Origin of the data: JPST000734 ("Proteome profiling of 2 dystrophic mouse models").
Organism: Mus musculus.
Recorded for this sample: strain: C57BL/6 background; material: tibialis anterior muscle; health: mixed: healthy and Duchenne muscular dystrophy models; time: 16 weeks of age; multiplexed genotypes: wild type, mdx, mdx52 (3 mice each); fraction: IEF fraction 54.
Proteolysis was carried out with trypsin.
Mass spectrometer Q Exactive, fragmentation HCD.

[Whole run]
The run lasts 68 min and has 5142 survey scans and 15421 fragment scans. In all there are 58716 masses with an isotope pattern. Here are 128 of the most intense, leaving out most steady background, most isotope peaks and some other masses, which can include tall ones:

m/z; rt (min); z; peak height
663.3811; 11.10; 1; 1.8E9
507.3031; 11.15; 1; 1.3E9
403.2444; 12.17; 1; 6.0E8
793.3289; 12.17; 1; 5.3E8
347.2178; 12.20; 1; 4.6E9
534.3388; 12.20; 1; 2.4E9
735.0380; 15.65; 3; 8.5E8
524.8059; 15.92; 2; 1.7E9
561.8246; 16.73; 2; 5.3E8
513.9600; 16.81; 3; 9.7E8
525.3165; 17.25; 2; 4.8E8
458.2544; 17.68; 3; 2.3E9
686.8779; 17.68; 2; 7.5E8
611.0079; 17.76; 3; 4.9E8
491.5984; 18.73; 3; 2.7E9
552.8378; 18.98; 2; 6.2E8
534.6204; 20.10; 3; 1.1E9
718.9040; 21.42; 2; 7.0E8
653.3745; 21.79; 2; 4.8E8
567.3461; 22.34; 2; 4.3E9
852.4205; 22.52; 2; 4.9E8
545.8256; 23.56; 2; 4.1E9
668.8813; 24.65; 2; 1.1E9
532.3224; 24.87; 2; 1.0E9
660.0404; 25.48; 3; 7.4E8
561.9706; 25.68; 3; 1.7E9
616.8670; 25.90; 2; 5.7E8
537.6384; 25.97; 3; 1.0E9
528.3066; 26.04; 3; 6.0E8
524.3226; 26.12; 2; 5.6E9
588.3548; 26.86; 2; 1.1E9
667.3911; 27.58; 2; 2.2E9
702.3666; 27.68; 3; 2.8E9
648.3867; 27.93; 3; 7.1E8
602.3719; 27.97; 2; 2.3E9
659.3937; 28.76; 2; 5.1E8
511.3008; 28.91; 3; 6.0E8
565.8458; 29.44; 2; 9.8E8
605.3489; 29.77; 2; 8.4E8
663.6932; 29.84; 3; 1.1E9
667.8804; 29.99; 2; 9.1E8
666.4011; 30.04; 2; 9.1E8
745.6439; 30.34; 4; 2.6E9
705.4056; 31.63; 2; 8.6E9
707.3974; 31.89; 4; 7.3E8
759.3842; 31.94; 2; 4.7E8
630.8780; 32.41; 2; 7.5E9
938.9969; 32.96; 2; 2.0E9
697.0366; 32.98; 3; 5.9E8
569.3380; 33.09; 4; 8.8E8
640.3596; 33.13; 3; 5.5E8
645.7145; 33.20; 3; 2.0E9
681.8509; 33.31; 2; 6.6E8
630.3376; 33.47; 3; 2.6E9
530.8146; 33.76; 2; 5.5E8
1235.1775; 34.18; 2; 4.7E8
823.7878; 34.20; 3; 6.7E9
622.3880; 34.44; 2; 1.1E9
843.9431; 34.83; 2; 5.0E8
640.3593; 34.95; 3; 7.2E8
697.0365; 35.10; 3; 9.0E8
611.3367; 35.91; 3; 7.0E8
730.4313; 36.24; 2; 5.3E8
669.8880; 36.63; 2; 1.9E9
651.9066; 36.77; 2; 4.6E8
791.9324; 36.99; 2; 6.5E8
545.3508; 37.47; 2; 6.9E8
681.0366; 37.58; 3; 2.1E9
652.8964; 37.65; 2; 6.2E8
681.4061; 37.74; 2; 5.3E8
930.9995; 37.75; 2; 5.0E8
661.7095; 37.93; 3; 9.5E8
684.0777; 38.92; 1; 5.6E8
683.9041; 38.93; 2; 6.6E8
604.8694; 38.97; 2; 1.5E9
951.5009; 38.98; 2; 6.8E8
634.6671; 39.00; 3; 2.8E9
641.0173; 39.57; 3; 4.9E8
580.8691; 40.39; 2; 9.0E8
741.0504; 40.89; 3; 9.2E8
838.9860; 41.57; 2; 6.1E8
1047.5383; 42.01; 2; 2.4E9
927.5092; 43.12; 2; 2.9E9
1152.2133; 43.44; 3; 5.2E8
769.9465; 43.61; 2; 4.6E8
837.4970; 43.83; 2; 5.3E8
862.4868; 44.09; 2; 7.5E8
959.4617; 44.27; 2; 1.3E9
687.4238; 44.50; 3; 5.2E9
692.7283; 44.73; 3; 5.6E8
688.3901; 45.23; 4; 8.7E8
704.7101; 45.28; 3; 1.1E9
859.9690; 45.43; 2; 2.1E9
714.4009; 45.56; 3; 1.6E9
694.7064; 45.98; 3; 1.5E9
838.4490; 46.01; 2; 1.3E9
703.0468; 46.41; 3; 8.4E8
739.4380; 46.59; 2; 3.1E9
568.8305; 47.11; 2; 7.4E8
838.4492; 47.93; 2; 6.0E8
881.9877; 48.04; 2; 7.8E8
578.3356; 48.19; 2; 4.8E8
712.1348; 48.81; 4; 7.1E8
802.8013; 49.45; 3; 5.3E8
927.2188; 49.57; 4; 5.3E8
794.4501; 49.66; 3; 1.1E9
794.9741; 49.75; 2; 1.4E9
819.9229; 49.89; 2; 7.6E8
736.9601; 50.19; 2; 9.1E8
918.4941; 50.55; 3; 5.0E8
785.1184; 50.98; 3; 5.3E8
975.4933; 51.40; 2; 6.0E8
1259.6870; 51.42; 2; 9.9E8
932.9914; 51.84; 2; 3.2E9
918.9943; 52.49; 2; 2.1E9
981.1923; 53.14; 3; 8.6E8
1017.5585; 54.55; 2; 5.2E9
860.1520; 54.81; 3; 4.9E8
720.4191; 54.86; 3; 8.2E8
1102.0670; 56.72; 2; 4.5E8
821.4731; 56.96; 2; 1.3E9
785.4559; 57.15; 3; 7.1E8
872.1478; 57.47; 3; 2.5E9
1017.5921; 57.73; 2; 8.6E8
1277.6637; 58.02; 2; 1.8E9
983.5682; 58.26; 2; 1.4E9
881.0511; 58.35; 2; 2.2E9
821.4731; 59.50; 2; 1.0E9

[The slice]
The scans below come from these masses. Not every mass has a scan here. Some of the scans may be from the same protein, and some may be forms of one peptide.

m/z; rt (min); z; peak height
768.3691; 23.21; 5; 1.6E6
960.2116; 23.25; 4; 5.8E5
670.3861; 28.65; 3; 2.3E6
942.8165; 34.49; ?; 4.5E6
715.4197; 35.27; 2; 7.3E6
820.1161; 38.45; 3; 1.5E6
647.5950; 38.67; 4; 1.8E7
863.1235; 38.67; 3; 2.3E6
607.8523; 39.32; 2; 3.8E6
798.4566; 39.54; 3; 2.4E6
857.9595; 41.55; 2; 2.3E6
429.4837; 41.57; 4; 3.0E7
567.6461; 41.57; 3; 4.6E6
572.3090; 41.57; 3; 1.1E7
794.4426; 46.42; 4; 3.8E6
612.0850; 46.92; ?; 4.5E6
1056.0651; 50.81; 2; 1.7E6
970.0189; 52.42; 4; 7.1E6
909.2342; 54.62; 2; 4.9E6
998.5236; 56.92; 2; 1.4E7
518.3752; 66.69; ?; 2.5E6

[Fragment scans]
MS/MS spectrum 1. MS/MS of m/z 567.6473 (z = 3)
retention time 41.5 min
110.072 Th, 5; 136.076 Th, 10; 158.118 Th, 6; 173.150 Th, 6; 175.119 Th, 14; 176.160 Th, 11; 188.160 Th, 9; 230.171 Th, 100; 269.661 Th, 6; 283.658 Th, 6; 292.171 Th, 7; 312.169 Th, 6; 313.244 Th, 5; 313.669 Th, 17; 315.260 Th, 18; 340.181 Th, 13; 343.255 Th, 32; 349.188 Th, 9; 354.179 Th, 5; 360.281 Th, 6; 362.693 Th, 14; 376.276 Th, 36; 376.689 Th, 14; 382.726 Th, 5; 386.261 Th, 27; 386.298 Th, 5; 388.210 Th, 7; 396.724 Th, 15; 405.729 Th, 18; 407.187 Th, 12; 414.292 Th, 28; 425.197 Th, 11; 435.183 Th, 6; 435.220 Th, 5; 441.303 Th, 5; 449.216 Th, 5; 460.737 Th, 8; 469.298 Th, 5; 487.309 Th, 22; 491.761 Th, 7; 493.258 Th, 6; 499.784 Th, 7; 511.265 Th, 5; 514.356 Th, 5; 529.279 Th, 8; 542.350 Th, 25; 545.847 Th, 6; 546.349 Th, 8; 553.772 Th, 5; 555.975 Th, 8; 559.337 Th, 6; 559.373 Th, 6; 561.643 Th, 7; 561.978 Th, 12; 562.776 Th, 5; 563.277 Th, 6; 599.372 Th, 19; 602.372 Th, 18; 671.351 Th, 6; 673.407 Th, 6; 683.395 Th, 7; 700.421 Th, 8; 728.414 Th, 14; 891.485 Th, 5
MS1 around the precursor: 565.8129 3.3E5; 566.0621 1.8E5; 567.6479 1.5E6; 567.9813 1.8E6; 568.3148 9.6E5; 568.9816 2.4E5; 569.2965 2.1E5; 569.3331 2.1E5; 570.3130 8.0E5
Peptide candidates:
1) (+229.16)-LAQGEYIAPEK(+229.16) + an aluminium ion in place of three protons (+23.958 Da) (site open) (prob. 0.90)
Protein: Long-chain-fatty-acid--CoA ligase 1 (Acsl1, P41216) (or a close relative)
Assigned peaks:
136.076,immonium Y
230.171,cleaved tag
313.669,y(3)++
315.260,a(1)
340.181,y(4)-H2O++
343.255,b(1)
349.188,y(4)++
376.276,y(1)
386.298,a(2)
396.724,y(5)-H2O++
405.729,y(5)++
414.292,b(2)
435.183,internal IAPE(+23.96)
511.265,y(2)-H2O
514.356,a(3)
529.279,y(2)
542.350,b(3)
561.643,parent-H2O+++
561.978,parent-H2O+++ isotope
599.372,b(4)
700.421,a(5)
728.414,b(5)
891.485,b(6)

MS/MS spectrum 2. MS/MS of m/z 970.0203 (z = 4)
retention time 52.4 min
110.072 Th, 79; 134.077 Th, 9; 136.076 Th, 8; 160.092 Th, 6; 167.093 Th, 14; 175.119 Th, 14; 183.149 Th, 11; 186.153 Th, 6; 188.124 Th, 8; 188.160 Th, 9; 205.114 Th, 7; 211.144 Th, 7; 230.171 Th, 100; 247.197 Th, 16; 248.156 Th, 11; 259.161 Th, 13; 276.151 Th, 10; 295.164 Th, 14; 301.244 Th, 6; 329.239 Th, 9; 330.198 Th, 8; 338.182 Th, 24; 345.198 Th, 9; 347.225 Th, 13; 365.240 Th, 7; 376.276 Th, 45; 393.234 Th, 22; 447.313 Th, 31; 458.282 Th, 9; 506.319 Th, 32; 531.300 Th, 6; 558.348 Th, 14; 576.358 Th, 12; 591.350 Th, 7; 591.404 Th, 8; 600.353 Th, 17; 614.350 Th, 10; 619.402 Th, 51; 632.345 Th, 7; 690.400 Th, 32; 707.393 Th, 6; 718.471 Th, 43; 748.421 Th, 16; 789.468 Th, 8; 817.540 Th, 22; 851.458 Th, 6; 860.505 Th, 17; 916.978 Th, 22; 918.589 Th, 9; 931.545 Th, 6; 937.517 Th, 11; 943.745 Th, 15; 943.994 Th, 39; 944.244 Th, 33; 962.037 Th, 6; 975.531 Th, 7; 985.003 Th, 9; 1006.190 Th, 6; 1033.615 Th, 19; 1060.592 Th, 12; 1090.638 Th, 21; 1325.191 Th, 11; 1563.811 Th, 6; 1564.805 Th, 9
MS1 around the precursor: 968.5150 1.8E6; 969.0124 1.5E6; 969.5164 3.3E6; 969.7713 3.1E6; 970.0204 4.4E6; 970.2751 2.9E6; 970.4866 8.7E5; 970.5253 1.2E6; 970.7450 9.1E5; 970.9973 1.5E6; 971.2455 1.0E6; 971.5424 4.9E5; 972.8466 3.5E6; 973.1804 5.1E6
Peptide candidates:
1) (+229.16)-YLIVVTDGHP(+15.99)LEGYK(+229.16)EPC(+57.02)GGLEDAVNEAK(+229.16) (prob. 0.15)
2) (+229.16)-YLIVVTDGHPLEGYK(+229.16)EP(+15.99)C(+57.02)GGLEDAVNEAK(+229.16) (prob. 0.15)
3) something unlisted (prob. 0.70)
Protein: Collagen alpha-1(VI) chain (Col6a1, Q04857), if the peptide is right
Assigned peaks (best match):
110.072,immonium H
136.076,immonium Y
230.171,cleaved tag
365.240,a(1)
376.276,y(1)
393.234,b(1)
447.313,y(2)
506.319,b(2)
558.348,y(3)-H2O
576.358,y(3)
591.404,a(3)
614.350,b(9)++
619.402,b(3)
690.400,y(4)
707.393,internal EGYK(+229.16)
718.471,b(4)
789.468,y(5)
817.540,b(5)
860.505,y(6)
918.589,b(6)
975.531,y(7)
1033.615,b(7)
1090.638,b(8)

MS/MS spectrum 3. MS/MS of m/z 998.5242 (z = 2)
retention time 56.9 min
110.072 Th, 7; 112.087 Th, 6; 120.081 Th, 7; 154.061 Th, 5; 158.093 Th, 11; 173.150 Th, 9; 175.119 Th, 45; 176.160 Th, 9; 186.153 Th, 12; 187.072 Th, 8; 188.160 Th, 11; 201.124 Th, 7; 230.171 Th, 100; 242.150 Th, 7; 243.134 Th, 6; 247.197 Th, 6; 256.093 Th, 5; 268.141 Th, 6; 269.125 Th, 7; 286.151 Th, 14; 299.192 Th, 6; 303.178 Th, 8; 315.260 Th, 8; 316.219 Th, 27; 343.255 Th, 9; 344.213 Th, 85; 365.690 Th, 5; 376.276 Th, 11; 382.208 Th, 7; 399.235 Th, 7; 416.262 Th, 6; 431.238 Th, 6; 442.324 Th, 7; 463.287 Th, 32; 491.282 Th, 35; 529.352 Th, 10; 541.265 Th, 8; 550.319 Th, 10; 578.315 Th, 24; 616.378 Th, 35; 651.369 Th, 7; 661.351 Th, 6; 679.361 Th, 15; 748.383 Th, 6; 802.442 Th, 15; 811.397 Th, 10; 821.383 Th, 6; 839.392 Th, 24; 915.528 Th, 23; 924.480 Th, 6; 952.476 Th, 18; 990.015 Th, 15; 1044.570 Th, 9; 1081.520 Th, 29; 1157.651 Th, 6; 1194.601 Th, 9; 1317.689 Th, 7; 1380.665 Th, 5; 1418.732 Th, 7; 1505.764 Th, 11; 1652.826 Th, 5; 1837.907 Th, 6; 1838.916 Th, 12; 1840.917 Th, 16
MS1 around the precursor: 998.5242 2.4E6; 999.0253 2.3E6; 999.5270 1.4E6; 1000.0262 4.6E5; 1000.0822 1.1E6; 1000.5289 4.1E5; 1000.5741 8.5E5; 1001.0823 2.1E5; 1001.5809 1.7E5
Peptide candidates:
1) (+229.16)-NFSTC(+57.02)LELGESLLQR (prob. 0.99)
Protein: Spectrin beta chain, erythrocytic (Sptb, P15508)
Assigned peaks:
112.087,immonium R-NH3
120.081,immonium F
158.093,y(1)-NH3
175.119,y(1)
187.072,internal GE
201.124,internal SL
230.171,cleaved tag
242.150,internal LQ
243.134,internal LE
286.151,y(2)-NH3
303.178,y(2)
316.219,a(1)
344.213,b(1)
399.235,y(3)-NH3
416.262,y(3)
463.287,a(2)
491.282,b(2)
550.319,a(3)
578.315,b(3)
616.378,y(5)
651.369,a(4)
661.351,b(4)-H2O
679.361,b(4)
802.442,y(7)
811.397,a(5)
821.383,b(5)-H2O
839.392,b(5)
915.528,y(8)
924.480,a(6)
952.476,b(6)
990.015,parent-NH3++
1044.570,y(9)
1081.520,b(7)
1157.651,y(10)
1194.601,b(8)
1317.689,y(11)
1380.665,b(10)
1418.732,y(12)
1505.764,y(13)
1652.826,y(14)

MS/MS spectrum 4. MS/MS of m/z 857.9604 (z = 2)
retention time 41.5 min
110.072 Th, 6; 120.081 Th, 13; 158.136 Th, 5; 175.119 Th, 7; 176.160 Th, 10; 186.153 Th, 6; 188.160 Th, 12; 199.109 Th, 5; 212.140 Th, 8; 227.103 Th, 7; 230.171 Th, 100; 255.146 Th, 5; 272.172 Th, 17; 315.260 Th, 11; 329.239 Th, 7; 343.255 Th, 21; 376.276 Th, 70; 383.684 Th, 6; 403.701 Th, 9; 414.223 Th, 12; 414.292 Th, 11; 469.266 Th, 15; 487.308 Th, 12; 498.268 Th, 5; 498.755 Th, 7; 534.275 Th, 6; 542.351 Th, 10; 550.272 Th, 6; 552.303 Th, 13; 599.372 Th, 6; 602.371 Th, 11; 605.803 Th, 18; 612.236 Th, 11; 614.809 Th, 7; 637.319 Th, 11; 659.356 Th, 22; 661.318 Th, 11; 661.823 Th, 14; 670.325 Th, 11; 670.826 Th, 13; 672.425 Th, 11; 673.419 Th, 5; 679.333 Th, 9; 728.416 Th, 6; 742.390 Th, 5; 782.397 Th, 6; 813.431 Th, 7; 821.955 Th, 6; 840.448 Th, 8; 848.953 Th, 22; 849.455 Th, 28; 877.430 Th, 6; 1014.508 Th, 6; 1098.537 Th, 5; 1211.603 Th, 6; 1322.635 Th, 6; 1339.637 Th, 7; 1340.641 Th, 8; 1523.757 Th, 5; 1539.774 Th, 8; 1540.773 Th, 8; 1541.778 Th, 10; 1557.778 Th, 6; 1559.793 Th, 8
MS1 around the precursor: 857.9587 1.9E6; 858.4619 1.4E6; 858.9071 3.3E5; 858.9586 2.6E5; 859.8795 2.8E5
Against scan 1, this peptide measures about 13.99 Da heavier. The peaks in common include scan 1's b(1), b(2), b(3), b(4) and y(1).
Peptide candidates:
1) (+229.16)-LAQGEYIAPEK(+229.16) with a calcium ion in place of two protons (+37.947 Da); the site is not settled (prob. 0.90)
Protein: Long-chain-fatty-acid--CoA ligase 1 (Acsl1, P41216) (or a close relative)
Assigned peaks:
230.171,cleaved tag
315.260,a(1)
343.255,b(1)
376.276,y(1)
414.292,b(2)
487.308,y(2)-H2O
542.351,b(3)
599.372,b(4)
602.371,y(3)
848.953,parent-H2O++
849.455,parent-H2O++ isotope
1098.537,y(7)-H2O
1339.637,b(10)
1340.641,b(10) isotope

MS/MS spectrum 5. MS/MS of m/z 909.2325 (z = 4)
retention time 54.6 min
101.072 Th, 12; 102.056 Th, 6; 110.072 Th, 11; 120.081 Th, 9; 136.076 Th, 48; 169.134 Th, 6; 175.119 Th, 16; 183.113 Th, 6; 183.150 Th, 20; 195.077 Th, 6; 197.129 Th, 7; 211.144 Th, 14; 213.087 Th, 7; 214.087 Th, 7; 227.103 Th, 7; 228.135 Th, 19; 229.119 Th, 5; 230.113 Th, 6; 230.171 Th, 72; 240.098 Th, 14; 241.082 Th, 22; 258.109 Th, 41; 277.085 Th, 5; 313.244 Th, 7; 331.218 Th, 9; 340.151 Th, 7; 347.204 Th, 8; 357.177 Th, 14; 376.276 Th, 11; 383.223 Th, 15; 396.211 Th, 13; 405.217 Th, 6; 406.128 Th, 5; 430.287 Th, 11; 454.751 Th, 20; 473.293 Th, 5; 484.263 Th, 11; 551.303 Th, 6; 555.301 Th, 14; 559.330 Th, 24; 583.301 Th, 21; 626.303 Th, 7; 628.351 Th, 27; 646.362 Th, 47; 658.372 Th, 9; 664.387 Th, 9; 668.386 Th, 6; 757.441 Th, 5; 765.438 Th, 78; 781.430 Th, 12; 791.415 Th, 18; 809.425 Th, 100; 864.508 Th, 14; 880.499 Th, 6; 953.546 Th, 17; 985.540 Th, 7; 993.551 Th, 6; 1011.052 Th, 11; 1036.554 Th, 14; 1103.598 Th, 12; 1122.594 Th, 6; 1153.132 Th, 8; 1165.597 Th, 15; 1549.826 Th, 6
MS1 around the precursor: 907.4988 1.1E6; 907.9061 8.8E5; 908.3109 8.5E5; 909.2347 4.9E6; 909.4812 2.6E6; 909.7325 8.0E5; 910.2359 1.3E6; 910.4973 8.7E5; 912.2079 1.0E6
Peptide candidates:
1) (+229.16)-TVESYVQEVVGQDK(+229.16)PVFM(+15.99)EEVPLAHTAR via the M+1 peak (prob. 0.90)
2) (+229.16)-TVESYVQEVVGQDK(+229.16)P(+15.99)VFMEEVPLAHTAR via the M+1 peak (prob. 0.05)
Protein: Alanine--tRNA ligase, mitochondrial (Aars2, Q14CH7)
Assigned peaks (best match):
101.072,immonium Q
102.056,immonium E
110.072,immonium H
120.081,immonium F
136.076,immonium Y
169.134,internal PV-CO
175.119,y(1)
183.150,internal PL-CO
197.129,internal PV
211.144,internal PL
228.135,internal VQ
229.119,internal VE
230.113,internal QE-CO
230.171,cleaved tag
240.098,internal QE-H2O
258.109,internal QE
277.085,internal M(+15.99)E
331.218,b(1)
347.204,y(3)
357.177,internal VQE
383.223,y(7)++
406.128,internal M(+15.99)EE
430.287,b(2)
473.293,internal DK(+229.16)
484.263,y(4)
555.301,y(5)
559.330,b(3)
628.351,b(4)-H2O
646.362,b(4)
658.372,internal GQDK(+229.16)
668.386,y(6)
765.438,y(7)
781.430,a(5)
791.415,b(5)-H2O
809.425,b(5)
864.508,y(8)
953.546,y(15)-CH4SO++
985.540,y(15)++
993.551,y(9)
1011.052,b(14)++
1036.554,b(7)
1122.594,y(10)
1165.597,b(8)

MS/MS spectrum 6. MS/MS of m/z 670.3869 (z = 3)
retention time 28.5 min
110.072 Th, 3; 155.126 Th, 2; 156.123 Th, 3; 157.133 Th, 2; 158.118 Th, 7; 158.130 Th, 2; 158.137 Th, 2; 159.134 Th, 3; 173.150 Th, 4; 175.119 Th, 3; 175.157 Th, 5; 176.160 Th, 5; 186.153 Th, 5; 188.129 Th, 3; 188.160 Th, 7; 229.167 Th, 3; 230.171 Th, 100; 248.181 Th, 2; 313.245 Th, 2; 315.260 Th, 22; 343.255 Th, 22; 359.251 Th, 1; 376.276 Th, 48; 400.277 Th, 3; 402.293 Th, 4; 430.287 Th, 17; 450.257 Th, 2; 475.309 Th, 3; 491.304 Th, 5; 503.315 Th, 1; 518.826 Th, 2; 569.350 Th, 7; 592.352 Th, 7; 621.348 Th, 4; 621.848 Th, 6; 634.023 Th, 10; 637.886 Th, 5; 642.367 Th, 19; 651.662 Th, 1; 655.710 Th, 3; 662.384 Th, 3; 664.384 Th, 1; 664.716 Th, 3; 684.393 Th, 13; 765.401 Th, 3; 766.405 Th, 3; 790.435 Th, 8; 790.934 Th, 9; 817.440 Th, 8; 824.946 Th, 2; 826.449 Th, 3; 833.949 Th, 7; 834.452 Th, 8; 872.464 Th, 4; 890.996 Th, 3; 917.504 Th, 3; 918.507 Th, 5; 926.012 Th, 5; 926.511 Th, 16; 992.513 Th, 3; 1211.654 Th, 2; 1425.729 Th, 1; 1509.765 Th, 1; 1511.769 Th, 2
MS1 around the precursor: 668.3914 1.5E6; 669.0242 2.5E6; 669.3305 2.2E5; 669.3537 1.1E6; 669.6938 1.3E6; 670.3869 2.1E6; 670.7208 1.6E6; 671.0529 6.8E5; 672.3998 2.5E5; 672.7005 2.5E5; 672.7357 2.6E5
Peptide candidates:
1) (+229.16)-ISPDTETSK(+229.16)TDK(+229.16) (prob. 0.99)
Protein: Trans-Golgi network integral membrane protein 1 (Tgoln1, Q62313)
Assigned peaks:
230.171,cleaved tag
315.260,a(1)
343.255,b(1)
359.251,y(1)-NH3
376.276,y(1)
402.293,a(2)
430.287,b(2)
475.309,y(4)++
491.304,y(2)
518.826,y(5)++
569.350,y(6)++
592.352,y(3)
642.367,b(4)
664.384,parent-H2O+++
664.716,parent-NH3+++
684.393,y(8)++
790.435,y(10)++
790.934,y(10)++ isotope
817.440,b(11)++
824.946,y(11)-H2O++
833.949,y(11)++
834.452,y(11)++ isotope
872.464,b(6)

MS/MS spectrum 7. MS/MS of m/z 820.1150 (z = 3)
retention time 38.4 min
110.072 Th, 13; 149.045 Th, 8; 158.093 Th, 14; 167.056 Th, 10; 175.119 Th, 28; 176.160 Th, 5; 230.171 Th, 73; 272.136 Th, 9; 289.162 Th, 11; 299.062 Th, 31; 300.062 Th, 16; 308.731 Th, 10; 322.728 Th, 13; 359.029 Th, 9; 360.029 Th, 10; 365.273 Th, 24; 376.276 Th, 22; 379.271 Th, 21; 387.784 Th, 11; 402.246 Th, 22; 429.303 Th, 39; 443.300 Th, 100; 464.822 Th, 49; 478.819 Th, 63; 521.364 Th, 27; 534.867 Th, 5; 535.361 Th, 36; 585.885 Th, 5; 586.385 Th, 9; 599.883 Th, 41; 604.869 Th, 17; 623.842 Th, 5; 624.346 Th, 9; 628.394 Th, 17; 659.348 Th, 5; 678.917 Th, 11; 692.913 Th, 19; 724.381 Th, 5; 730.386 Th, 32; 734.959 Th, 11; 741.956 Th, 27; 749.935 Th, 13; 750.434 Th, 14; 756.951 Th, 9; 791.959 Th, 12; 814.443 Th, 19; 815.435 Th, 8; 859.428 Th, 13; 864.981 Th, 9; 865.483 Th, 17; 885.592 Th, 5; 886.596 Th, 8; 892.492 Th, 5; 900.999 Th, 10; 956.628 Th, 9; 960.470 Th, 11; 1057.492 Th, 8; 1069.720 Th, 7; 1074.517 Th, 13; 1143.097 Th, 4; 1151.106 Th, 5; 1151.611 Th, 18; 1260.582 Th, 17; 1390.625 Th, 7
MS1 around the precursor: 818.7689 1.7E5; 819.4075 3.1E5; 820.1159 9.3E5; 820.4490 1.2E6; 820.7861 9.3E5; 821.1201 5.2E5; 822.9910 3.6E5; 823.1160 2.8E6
Peptide candidates:
1) (+229.16)-GK(+229.16)LQALEGENTEAQELNR (prob. 0.99)
Protein: FYVE and coiled-coil domain-containing protein 1 (Fyco1, Q8VDC1)
Assigned peaks:
158.093,y(1)-NH3
175.119,y(1)
230.171,cleaved tag
272.136,y(2)-NH3
289.162,y(2)
322.728,b(2)++
379.271,b(3)++
402.246,y(3)
443.300,b(4)++
478.819,b(5)++
535.361,b(6)++
599.883,b(7)++
628.394,b(8)++
659.348,y(5)
692.913,b(9)++
730.386,y(6)
749.935,b(10)++
750.434,b(10)++ isotope
814.443,parent-NH3+++
859.428,y(7)
864.981,b(12)++
865.483,b(12)++ isotope
885.592,b(4)
956.628,b(5)
960.470,y(8)
1057.492,y(9)-NH3
1069.720,b(6)
1074.517,y(9)
1260.582,y(11)

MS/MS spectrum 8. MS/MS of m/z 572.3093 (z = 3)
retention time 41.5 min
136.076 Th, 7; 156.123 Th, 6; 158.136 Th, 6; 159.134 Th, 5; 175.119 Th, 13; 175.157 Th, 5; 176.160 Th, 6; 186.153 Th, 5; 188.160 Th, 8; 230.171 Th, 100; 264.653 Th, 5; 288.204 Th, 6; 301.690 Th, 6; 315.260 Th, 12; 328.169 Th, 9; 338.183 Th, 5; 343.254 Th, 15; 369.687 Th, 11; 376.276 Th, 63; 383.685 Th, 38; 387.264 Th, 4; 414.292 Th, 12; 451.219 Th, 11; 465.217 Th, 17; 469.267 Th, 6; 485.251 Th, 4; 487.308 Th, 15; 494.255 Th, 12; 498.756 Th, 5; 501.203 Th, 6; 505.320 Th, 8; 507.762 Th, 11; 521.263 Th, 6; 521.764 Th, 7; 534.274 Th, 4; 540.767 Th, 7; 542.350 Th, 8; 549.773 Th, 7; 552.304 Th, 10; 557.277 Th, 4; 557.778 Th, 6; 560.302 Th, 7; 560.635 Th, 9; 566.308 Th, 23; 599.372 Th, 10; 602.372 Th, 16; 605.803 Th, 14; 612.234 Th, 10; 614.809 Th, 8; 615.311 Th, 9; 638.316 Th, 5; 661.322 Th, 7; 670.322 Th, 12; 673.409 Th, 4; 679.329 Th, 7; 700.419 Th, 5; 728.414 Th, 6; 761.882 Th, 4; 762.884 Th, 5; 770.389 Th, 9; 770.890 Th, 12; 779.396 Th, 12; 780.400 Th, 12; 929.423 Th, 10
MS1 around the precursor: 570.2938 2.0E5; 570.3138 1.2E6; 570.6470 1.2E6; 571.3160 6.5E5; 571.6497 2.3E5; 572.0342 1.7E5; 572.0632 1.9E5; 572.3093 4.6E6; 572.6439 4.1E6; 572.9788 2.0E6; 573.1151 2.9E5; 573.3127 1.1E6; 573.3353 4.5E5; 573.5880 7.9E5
Same neutral mass and time as scan 4, whose b(2), b(3), b(4) and y(3) recur. So it is probably the same peptide, though this scan can't settle it alone.
Peptide candidates: unidentified

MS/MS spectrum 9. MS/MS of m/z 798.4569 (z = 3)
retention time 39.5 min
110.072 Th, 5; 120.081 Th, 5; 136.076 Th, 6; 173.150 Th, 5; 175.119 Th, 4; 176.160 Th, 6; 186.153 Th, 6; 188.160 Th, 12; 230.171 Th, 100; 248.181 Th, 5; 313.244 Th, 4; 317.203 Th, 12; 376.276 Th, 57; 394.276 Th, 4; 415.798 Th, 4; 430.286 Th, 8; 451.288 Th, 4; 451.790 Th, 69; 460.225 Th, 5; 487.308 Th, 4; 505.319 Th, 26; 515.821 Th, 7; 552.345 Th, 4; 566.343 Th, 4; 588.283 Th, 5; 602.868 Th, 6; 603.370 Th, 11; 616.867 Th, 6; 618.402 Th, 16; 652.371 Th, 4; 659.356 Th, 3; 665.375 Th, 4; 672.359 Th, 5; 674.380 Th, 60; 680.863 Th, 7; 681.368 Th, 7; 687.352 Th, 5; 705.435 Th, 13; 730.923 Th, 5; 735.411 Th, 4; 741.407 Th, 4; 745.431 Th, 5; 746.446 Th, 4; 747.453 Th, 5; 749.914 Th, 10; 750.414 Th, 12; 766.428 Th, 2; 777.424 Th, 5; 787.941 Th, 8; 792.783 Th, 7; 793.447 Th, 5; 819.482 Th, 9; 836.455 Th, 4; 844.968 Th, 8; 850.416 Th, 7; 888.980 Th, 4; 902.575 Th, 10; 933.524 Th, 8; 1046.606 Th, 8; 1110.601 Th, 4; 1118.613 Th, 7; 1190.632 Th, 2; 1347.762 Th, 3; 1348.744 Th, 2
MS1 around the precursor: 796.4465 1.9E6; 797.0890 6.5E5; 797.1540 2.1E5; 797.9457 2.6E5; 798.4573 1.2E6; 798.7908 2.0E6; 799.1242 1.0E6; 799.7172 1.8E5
Peptide candidates:
1) (+229.16)-SLK(+229.16)DQTTDLNNSLEK(+229.16) (prob. 0.99)
Protein: Golgb1 protein (Golgb1, B2RWW2)
Assigned peaks:
230.171,cleaved tag
317.203,b(1)
376.276,y(1)
394.276,b(3)++
430.286,b(2)
451.790,b(4)++
487.308,y(2)-H2O
505.319,y(2)
515.821,b(5)++
566.343,b(6)++
616.867,b(7)++
618.402,y(3)
665.375,b(8)-H2O++
674.380,b(8)++
705.435,y(4)
730.923,b(9)++
787.941,b(10)++
792.783,parent-NH3+++
819.482,y(5)
836.455,b(11)-NH3++
844.968,b(11)++
902.575,b(4)
933.524,y(6)
1046.606,y(7)
1347.762,b(8)

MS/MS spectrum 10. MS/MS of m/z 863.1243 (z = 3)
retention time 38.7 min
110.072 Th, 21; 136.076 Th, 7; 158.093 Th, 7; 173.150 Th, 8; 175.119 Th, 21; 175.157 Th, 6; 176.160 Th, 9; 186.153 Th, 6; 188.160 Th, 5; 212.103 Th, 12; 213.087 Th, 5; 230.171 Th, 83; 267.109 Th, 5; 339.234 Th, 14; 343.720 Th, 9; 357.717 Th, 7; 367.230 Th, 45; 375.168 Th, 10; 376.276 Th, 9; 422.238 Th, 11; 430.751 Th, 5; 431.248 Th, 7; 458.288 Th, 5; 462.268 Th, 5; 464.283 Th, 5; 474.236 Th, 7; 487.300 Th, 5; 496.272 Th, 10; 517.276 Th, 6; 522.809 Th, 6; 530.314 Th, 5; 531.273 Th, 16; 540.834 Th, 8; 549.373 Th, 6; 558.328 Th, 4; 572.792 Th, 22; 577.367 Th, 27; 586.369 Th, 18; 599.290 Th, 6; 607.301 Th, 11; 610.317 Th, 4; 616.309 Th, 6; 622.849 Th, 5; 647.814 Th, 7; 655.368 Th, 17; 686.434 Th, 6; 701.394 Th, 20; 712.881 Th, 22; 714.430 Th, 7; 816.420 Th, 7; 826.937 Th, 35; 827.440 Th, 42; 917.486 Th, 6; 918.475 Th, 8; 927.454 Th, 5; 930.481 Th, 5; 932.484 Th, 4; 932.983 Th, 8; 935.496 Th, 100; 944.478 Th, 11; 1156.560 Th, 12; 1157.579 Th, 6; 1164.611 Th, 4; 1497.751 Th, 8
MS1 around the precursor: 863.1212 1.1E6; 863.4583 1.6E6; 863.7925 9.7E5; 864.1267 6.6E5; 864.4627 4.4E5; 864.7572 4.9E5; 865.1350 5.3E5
Peptide candidates:
1) (+229.16)-HENLK(+229.16)GGDDLDPNYVLSSR (prob. 0.99)
Protein: Creatine kinase M-type (Ckm, P07310)
Assigned peaks:
110.072,immonium H
136.076,immonium Y
158.093,y(1)-NH3
175.119,y(1)
212.103,internal PN
213.087,internal DP
230.171,cleaved tag
339.234,a(1)
367.230,b(1)
375.168,internal PNY
462.268,y(4)
474.236,internal PNYV
496.272,b(2)
540.834,b(5)++
610.317,b(3)
655.368,b(8)++
712.881,b(9)++
826.937,b(11)++
827.440,b(11)++ isotope
917.486,y(8)-H2O
918.475,y(8)-NH3
932.484,b(13)++
932.983,y(15)++
935.496,y(8)

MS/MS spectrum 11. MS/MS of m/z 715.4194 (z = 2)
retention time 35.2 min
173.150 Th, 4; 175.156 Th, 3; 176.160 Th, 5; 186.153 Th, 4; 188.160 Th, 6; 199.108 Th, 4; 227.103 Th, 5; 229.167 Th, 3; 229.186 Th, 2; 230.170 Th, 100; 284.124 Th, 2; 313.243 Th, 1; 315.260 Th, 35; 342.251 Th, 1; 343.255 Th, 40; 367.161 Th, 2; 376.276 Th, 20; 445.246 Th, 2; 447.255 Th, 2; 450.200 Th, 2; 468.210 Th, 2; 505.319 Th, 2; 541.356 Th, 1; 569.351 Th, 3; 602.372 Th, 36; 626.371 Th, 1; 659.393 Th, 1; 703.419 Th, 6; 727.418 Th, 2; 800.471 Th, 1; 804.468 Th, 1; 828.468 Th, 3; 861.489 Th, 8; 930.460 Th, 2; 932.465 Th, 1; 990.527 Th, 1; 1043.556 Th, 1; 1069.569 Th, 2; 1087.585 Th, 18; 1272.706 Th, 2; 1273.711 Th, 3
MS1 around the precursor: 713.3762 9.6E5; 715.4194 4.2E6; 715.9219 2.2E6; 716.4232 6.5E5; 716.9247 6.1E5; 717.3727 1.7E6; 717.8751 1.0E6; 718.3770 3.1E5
Peptide candidates:
1) (+229.16)-LPEGTTPEK(+229.16) (prob. 0.99)
Protein: Serotransferrin (Tf, Q921I1)
Assigned peaks:
199.108,internal TP
227.103,internal PE
230.170,cleaved tag
284.124,internal PEG
315.260,a(1)
343.255,b(1)
376.276,y(1)
505.319,y(2)
541.356,a(3)
569.351,b(3)
602.372,y(3)
626.371,b(4)
703.419,y(4)
727.418,b(5)
800.471,a(6)
804.468,y(5)
828.468,b(6)
861.489,y(6)
990.527,y(7)
1069.569,y(8)-H2O
1087.585,y(8)

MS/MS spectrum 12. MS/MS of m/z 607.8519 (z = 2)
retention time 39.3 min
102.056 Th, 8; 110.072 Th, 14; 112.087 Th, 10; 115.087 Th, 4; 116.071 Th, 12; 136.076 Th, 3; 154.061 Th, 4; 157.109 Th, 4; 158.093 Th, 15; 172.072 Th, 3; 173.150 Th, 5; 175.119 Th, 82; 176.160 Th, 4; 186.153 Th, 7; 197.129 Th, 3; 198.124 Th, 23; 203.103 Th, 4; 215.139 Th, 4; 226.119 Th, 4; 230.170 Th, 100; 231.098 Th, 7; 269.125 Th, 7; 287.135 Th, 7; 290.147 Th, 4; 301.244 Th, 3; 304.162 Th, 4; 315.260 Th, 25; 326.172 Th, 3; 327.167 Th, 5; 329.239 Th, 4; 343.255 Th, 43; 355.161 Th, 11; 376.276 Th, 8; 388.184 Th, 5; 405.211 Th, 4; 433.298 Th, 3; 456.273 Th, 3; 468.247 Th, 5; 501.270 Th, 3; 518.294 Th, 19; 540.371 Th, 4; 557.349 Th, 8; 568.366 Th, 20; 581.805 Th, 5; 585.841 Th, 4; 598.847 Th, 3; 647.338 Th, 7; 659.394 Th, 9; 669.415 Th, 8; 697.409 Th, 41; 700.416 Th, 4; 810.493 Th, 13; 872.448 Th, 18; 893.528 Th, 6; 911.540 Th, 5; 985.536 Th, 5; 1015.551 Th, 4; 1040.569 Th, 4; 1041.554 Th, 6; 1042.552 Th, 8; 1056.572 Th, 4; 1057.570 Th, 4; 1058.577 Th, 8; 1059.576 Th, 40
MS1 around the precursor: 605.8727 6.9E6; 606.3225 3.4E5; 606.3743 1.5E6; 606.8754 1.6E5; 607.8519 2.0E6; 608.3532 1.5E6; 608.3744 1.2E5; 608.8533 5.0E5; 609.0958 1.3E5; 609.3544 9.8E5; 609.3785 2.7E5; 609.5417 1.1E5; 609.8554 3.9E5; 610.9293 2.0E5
Peptide candidates: none found

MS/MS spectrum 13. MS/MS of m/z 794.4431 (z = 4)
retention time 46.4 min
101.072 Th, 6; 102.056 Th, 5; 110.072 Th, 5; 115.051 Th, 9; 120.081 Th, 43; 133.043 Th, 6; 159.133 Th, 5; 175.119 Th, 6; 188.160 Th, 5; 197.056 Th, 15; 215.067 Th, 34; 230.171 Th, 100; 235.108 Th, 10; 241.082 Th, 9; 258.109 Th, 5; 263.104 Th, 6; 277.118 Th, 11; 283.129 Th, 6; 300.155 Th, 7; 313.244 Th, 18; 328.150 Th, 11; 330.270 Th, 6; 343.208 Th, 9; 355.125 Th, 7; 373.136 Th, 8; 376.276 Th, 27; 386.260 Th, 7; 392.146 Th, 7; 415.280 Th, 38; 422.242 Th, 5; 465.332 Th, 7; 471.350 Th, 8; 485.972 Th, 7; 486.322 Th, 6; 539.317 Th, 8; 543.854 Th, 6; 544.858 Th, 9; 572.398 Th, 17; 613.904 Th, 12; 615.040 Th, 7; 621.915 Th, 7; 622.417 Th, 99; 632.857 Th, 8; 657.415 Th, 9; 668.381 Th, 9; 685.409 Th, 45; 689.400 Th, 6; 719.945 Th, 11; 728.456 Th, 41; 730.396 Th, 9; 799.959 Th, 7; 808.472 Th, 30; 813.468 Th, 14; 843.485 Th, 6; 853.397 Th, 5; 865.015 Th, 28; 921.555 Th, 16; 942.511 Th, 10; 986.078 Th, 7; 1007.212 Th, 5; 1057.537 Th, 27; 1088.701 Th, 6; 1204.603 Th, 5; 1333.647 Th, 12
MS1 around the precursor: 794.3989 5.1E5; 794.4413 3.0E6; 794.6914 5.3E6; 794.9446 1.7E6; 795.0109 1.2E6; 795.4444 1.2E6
Peptide candidates:
1) (+229.16)-NLK(+100.02)QEDFELLC(+57.02)PDGTRK(+229.16)PVK(+229.16) (prob. 0.90)
Protein: Serotransferrin (Tf, Q921I1)
Assigned peaks:
101.072,immonium Q
102.056,immonium E
120.081,immonium F
133.043,immonium C(cam)
230.171,cleaved tag
235.108,internal DF-CO
258.109,internal QE
263.104,internal DF
277.118,internal FE
343.208,b(3)++
355.125,internal QED-H2O
373.136,internal QED
376.276,y(1)
392.146,internal EDF
415.280,y(7)+++
465.332,y(4)++
485.972,y(9)+++
539.317,y(10)+++
572.398,y(3)
613.904,y(7)-NH3++
622.417,y(7)++
657.415,a(3)
668.381,b(3)-NH3
685.409,b(3)
719.945,y(9)-NH3++
728.456,y(9)++
799.959,y(10)-NH3++
808.472,y(10)++
813.468,b(4)
865.015,y(11)++
921.555,y(12)++
942.511,b(5)
986.078,y(13)++
1057.537,b(6)
1204.603,b(7)
1333.647,b(8)

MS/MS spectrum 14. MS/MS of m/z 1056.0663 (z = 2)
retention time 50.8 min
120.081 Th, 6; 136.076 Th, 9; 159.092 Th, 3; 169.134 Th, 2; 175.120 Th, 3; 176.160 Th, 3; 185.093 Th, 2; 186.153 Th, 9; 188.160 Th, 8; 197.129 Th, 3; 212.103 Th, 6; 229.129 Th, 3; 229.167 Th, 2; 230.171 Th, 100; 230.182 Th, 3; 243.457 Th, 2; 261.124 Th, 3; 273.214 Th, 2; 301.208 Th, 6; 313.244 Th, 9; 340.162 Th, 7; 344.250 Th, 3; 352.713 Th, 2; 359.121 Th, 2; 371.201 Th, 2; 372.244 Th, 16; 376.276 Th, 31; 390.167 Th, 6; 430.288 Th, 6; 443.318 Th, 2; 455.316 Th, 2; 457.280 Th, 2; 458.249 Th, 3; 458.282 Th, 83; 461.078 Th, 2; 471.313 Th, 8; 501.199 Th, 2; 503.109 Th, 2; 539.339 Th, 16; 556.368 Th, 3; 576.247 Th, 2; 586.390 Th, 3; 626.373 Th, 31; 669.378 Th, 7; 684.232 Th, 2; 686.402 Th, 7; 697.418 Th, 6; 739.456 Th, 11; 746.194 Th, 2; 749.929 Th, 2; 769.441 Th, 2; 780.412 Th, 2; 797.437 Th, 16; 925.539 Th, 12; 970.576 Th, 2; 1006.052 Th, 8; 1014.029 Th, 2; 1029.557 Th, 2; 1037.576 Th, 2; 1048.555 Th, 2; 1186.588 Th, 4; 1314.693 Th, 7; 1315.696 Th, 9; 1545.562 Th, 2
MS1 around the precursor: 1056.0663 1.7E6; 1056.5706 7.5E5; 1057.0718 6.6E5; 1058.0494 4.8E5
Peptide candidates:
1) (+229.16)-K(+100.02)PNQPYEWISYK(+229.16) (prob. 0.90)
Protein: Long-chain-fatty-acid--CoA ligase 1 (Acsl1, P41216)
Assigned peaks:
136.076,immonium Y
159.092,immonium W
212.103,internal PN
230.171,cleaved tag
261.124,internal PY
340.162,internal PNQ
376.276,y(1)
390.167,internal PYE
430.288,a(1)
458.282,b(1)
539.339,y(2)
576.247,internal PYEW
626.373,y(3)
669.378,b(3)
739.456,y(4)
769.441,a(4)
780.412,b(4)-NH3
797.437,b(4)
925.539,y(5)
1186.588,b(7)
1314.693,y(8)
1315.696,y(8) isotope

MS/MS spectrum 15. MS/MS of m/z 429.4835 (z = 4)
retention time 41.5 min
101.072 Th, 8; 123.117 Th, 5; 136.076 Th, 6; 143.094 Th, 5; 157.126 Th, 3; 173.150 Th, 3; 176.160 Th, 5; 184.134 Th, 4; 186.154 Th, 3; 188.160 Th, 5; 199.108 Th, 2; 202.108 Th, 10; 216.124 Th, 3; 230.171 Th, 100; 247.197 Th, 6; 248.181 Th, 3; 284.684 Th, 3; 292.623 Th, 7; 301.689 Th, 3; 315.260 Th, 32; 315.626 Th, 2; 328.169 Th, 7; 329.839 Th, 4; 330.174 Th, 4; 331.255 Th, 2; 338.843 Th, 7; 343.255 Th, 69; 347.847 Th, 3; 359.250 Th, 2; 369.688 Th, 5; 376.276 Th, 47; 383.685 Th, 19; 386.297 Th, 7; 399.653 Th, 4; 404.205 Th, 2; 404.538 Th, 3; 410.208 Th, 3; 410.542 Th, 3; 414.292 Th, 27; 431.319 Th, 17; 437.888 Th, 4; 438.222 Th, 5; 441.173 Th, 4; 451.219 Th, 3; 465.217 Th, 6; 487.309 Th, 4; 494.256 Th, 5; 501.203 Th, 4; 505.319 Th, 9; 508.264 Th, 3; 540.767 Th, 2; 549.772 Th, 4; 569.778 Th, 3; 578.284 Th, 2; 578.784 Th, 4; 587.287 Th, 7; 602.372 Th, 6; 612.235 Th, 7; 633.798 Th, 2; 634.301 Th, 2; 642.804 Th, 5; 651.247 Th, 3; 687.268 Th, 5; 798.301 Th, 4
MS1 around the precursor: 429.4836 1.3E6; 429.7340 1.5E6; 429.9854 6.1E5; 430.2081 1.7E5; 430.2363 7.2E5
Same neutral mass as scan 4, at another charge and at about the same time. Shared peaks include scan 4's b(1), b(2), y(1) and y(3).
Peptide candidates:
1) (+229.16)-LAQGEYIAPEK(+229.16) with a calcium ion in place of two protons (+37.947 Da); the site is not settled (prob. 0.90)
Protein: Long-chain-fatty-acid--CoA ligase 1 (Acsl1, P41216) (or a close relative)
Assigned peaks:
101.072,immonium Q
136.076,immonium Y
230.171,cleaved tag
301.689,y(3)++
315.260,a(1)
343.255,b(1)
359.250,y(1)-NH3
376.276,y(1)
386.297,a(2)
414.292,b(2)
487.309,y(2)-H2O
505.319,y(2)
549.772,y(7)-H2O++
578.284,y(8)-H2O++
587.287,y(8)++
602.372,y(3)
642.804,y(9)-NH3++

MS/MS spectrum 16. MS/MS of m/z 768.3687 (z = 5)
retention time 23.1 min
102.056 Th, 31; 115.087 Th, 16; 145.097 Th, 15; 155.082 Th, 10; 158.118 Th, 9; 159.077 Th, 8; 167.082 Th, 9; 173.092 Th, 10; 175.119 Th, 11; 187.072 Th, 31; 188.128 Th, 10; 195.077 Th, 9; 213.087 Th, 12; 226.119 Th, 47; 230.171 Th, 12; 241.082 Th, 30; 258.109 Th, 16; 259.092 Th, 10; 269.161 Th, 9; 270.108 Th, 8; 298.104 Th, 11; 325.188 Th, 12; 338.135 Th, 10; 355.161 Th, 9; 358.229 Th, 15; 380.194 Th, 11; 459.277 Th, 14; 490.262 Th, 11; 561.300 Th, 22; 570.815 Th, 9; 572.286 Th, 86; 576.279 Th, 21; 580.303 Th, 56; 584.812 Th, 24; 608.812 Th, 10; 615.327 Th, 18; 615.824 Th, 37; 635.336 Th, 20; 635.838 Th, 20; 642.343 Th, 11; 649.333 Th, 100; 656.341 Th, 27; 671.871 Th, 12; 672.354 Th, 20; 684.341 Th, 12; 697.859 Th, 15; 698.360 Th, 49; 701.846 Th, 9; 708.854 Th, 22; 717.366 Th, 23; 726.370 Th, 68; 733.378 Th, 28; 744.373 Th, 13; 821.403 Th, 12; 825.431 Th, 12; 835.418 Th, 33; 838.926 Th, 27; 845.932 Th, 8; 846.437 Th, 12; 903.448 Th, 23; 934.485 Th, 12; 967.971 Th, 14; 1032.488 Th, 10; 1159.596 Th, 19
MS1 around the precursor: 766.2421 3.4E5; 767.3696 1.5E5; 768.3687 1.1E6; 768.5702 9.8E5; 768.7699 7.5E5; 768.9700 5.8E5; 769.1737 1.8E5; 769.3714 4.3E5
Peptide candidates:
1) (+229.16)-QTPERPTEEPGPQEEEGETAGEAPQVHHAATE(+14.02)R (prob. 0.85)
2) something unlisted (prob. 0.15)
Protein: Spectrin beta chain, erythrocytic (Sptb, P15508)
Assigned peaks:
102.056,immonium E
145.097,internal TA-CO
155.082,internal PG
159.077,internal EG-CO
173.092,internal TA
175.119,y(1)
187.072,internal EG
226.119,internal PQ
230.171,cleaved tag
241.082,internal EE-H2O
258.109,internal QE
259.092,internal EE
325.188,internal PQV
355.161,internal PQE
358.229,b(1)
380.194,internal PGPQ
459.277,b(2)
490.262,y(4)
561.300,y(5)
580.303,y(10)++
584.812,b(8)++
615.824,y(11)++
649.333,b(9)++
697.859,b(10)++
698.360,y(6)
708.854,y(13)++
717.366,b(11)-H2O++
726.370,b(11)++
744.373,y(14)++
835.418,y(7)
838.926,b(13)++
903.448,b(14)++
934.485,y(8)
967.971,b(15)++
1032.488,b(16)++
1159.596,y(10)

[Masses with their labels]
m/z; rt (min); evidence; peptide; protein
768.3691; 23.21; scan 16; (+229.16)-QTPERPTEEPGPQEEEGETAGEAPQVHHAATE(+14.02)R; Sptb
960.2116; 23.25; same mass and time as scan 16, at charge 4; (+229.16)-QTPERPTEEPGPQEEEGETAGEAPQVHHAATE(+14.02)R; Sptb
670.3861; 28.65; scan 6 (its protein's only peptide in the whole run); (+229.16)-ISPDTETSK(+229.16)TDK(+229.16); Tgoln1 (rests on one peptide)
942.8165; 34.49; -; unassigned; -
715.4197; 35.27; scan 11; (+229.16)-LPEGTTPEK(+229.16); Tf
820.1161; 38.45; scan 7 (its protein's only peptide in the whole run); (+229.16)-GK(+229.16)LQALEGENTEAQELNR; Fyco1 (rests on one peptide)
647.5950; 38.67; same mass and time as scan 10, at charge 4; (+229.16)-HENLK(+229.16)GGDDLDPNYVLSSR; Ckm
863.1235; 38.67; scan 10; (+229.16)-HENLK(+229.16)GGDDLDPNYVLSSR; Ckm
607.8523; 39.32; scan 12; unassigned; -
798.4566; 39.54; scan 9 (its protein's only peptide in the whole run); (+229.16)-SLK(+229.16)DQTTDLNNSLEK(+229.16); Golgb1 (rests on one peptide)
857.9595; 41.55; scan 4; (+229.16)-LAQGEYIAPEK(+229.16) with a calcium ion in place of two protons (+37.947 Da); the site is not settled; Acsl1 (or a close relative)
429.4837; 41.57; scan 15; (+229.16)-LAQGEYIAPEK(+229.16) and a calcium ion in place of two protons (+37.947 Da), position not fixed by the fragments; Acsl1 (or a close relative)
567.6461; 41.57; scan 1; (+229.16)-LAQGEYIAPEK(+229.16) with an aluminium ion in place of three protons (+23.958 Da); the site is not settled; Acsl1 (or a close relative)
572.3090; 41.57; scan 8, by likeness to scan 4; (+229.16)-LAQGEYIAPEK(+229.16) with a calcium ion in place of two protons (+37.947 Da) (unlocalised); Acsl1 (or a close relative)
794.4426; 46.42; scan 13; (+229.16)-NLK(+100.02)QEDFELLC(+57.02)PDGTRK(+229.16)PVK(+229.16); Tf
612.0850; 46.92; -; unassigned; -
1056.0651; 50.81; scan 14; (+229.16)-K(+100.02)PNQPYEWISYK(+229.16); Acsl1
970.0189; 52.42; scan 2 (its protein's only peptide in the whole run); (+229.16)-YLIVVTDGHP(+15.99)LEGYK(+229.16)EPC(+57.02)GGLEDAVNEAK(+229.16) (only a guess); Col6a1, if the peptide is right (rests on one peptide)
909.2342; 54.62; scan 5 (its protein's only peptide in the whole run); (+229.16)-TVESYVQEVVGQDK(+229.16)PVFM(+15.99)EEVPLAHTAR via the M+1 peak (site uncertain); Aars2 (rests on one peptide)
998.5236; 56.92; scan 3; (+229.16)-NFSTC(+57.02)LELGESLLQR; Sptb
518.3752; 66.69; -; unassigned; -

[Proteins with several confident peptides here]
- Scans 1, 4, 14 and 15: 2 peptides of Long-chain-fatty-acid--CoA ligase 1 (Acsl1, P41216). These scans cover residues 114-125 and 563-573 of its 699 residues. 1 of the peptides could also come from a close relative.
- Scans 3 and 16: 2 peptides of Spectrin beta chain, erythrocytic (Sptb, P15508). These scans cover residues 1949-1963 and 2071-2103 of its 2128 residues.
- Scans 11 and 13: 2 peptides of Serotransferrin (Tf, Q921I1). These scans cover residues 573-592 and 659-667 of its 697 residues.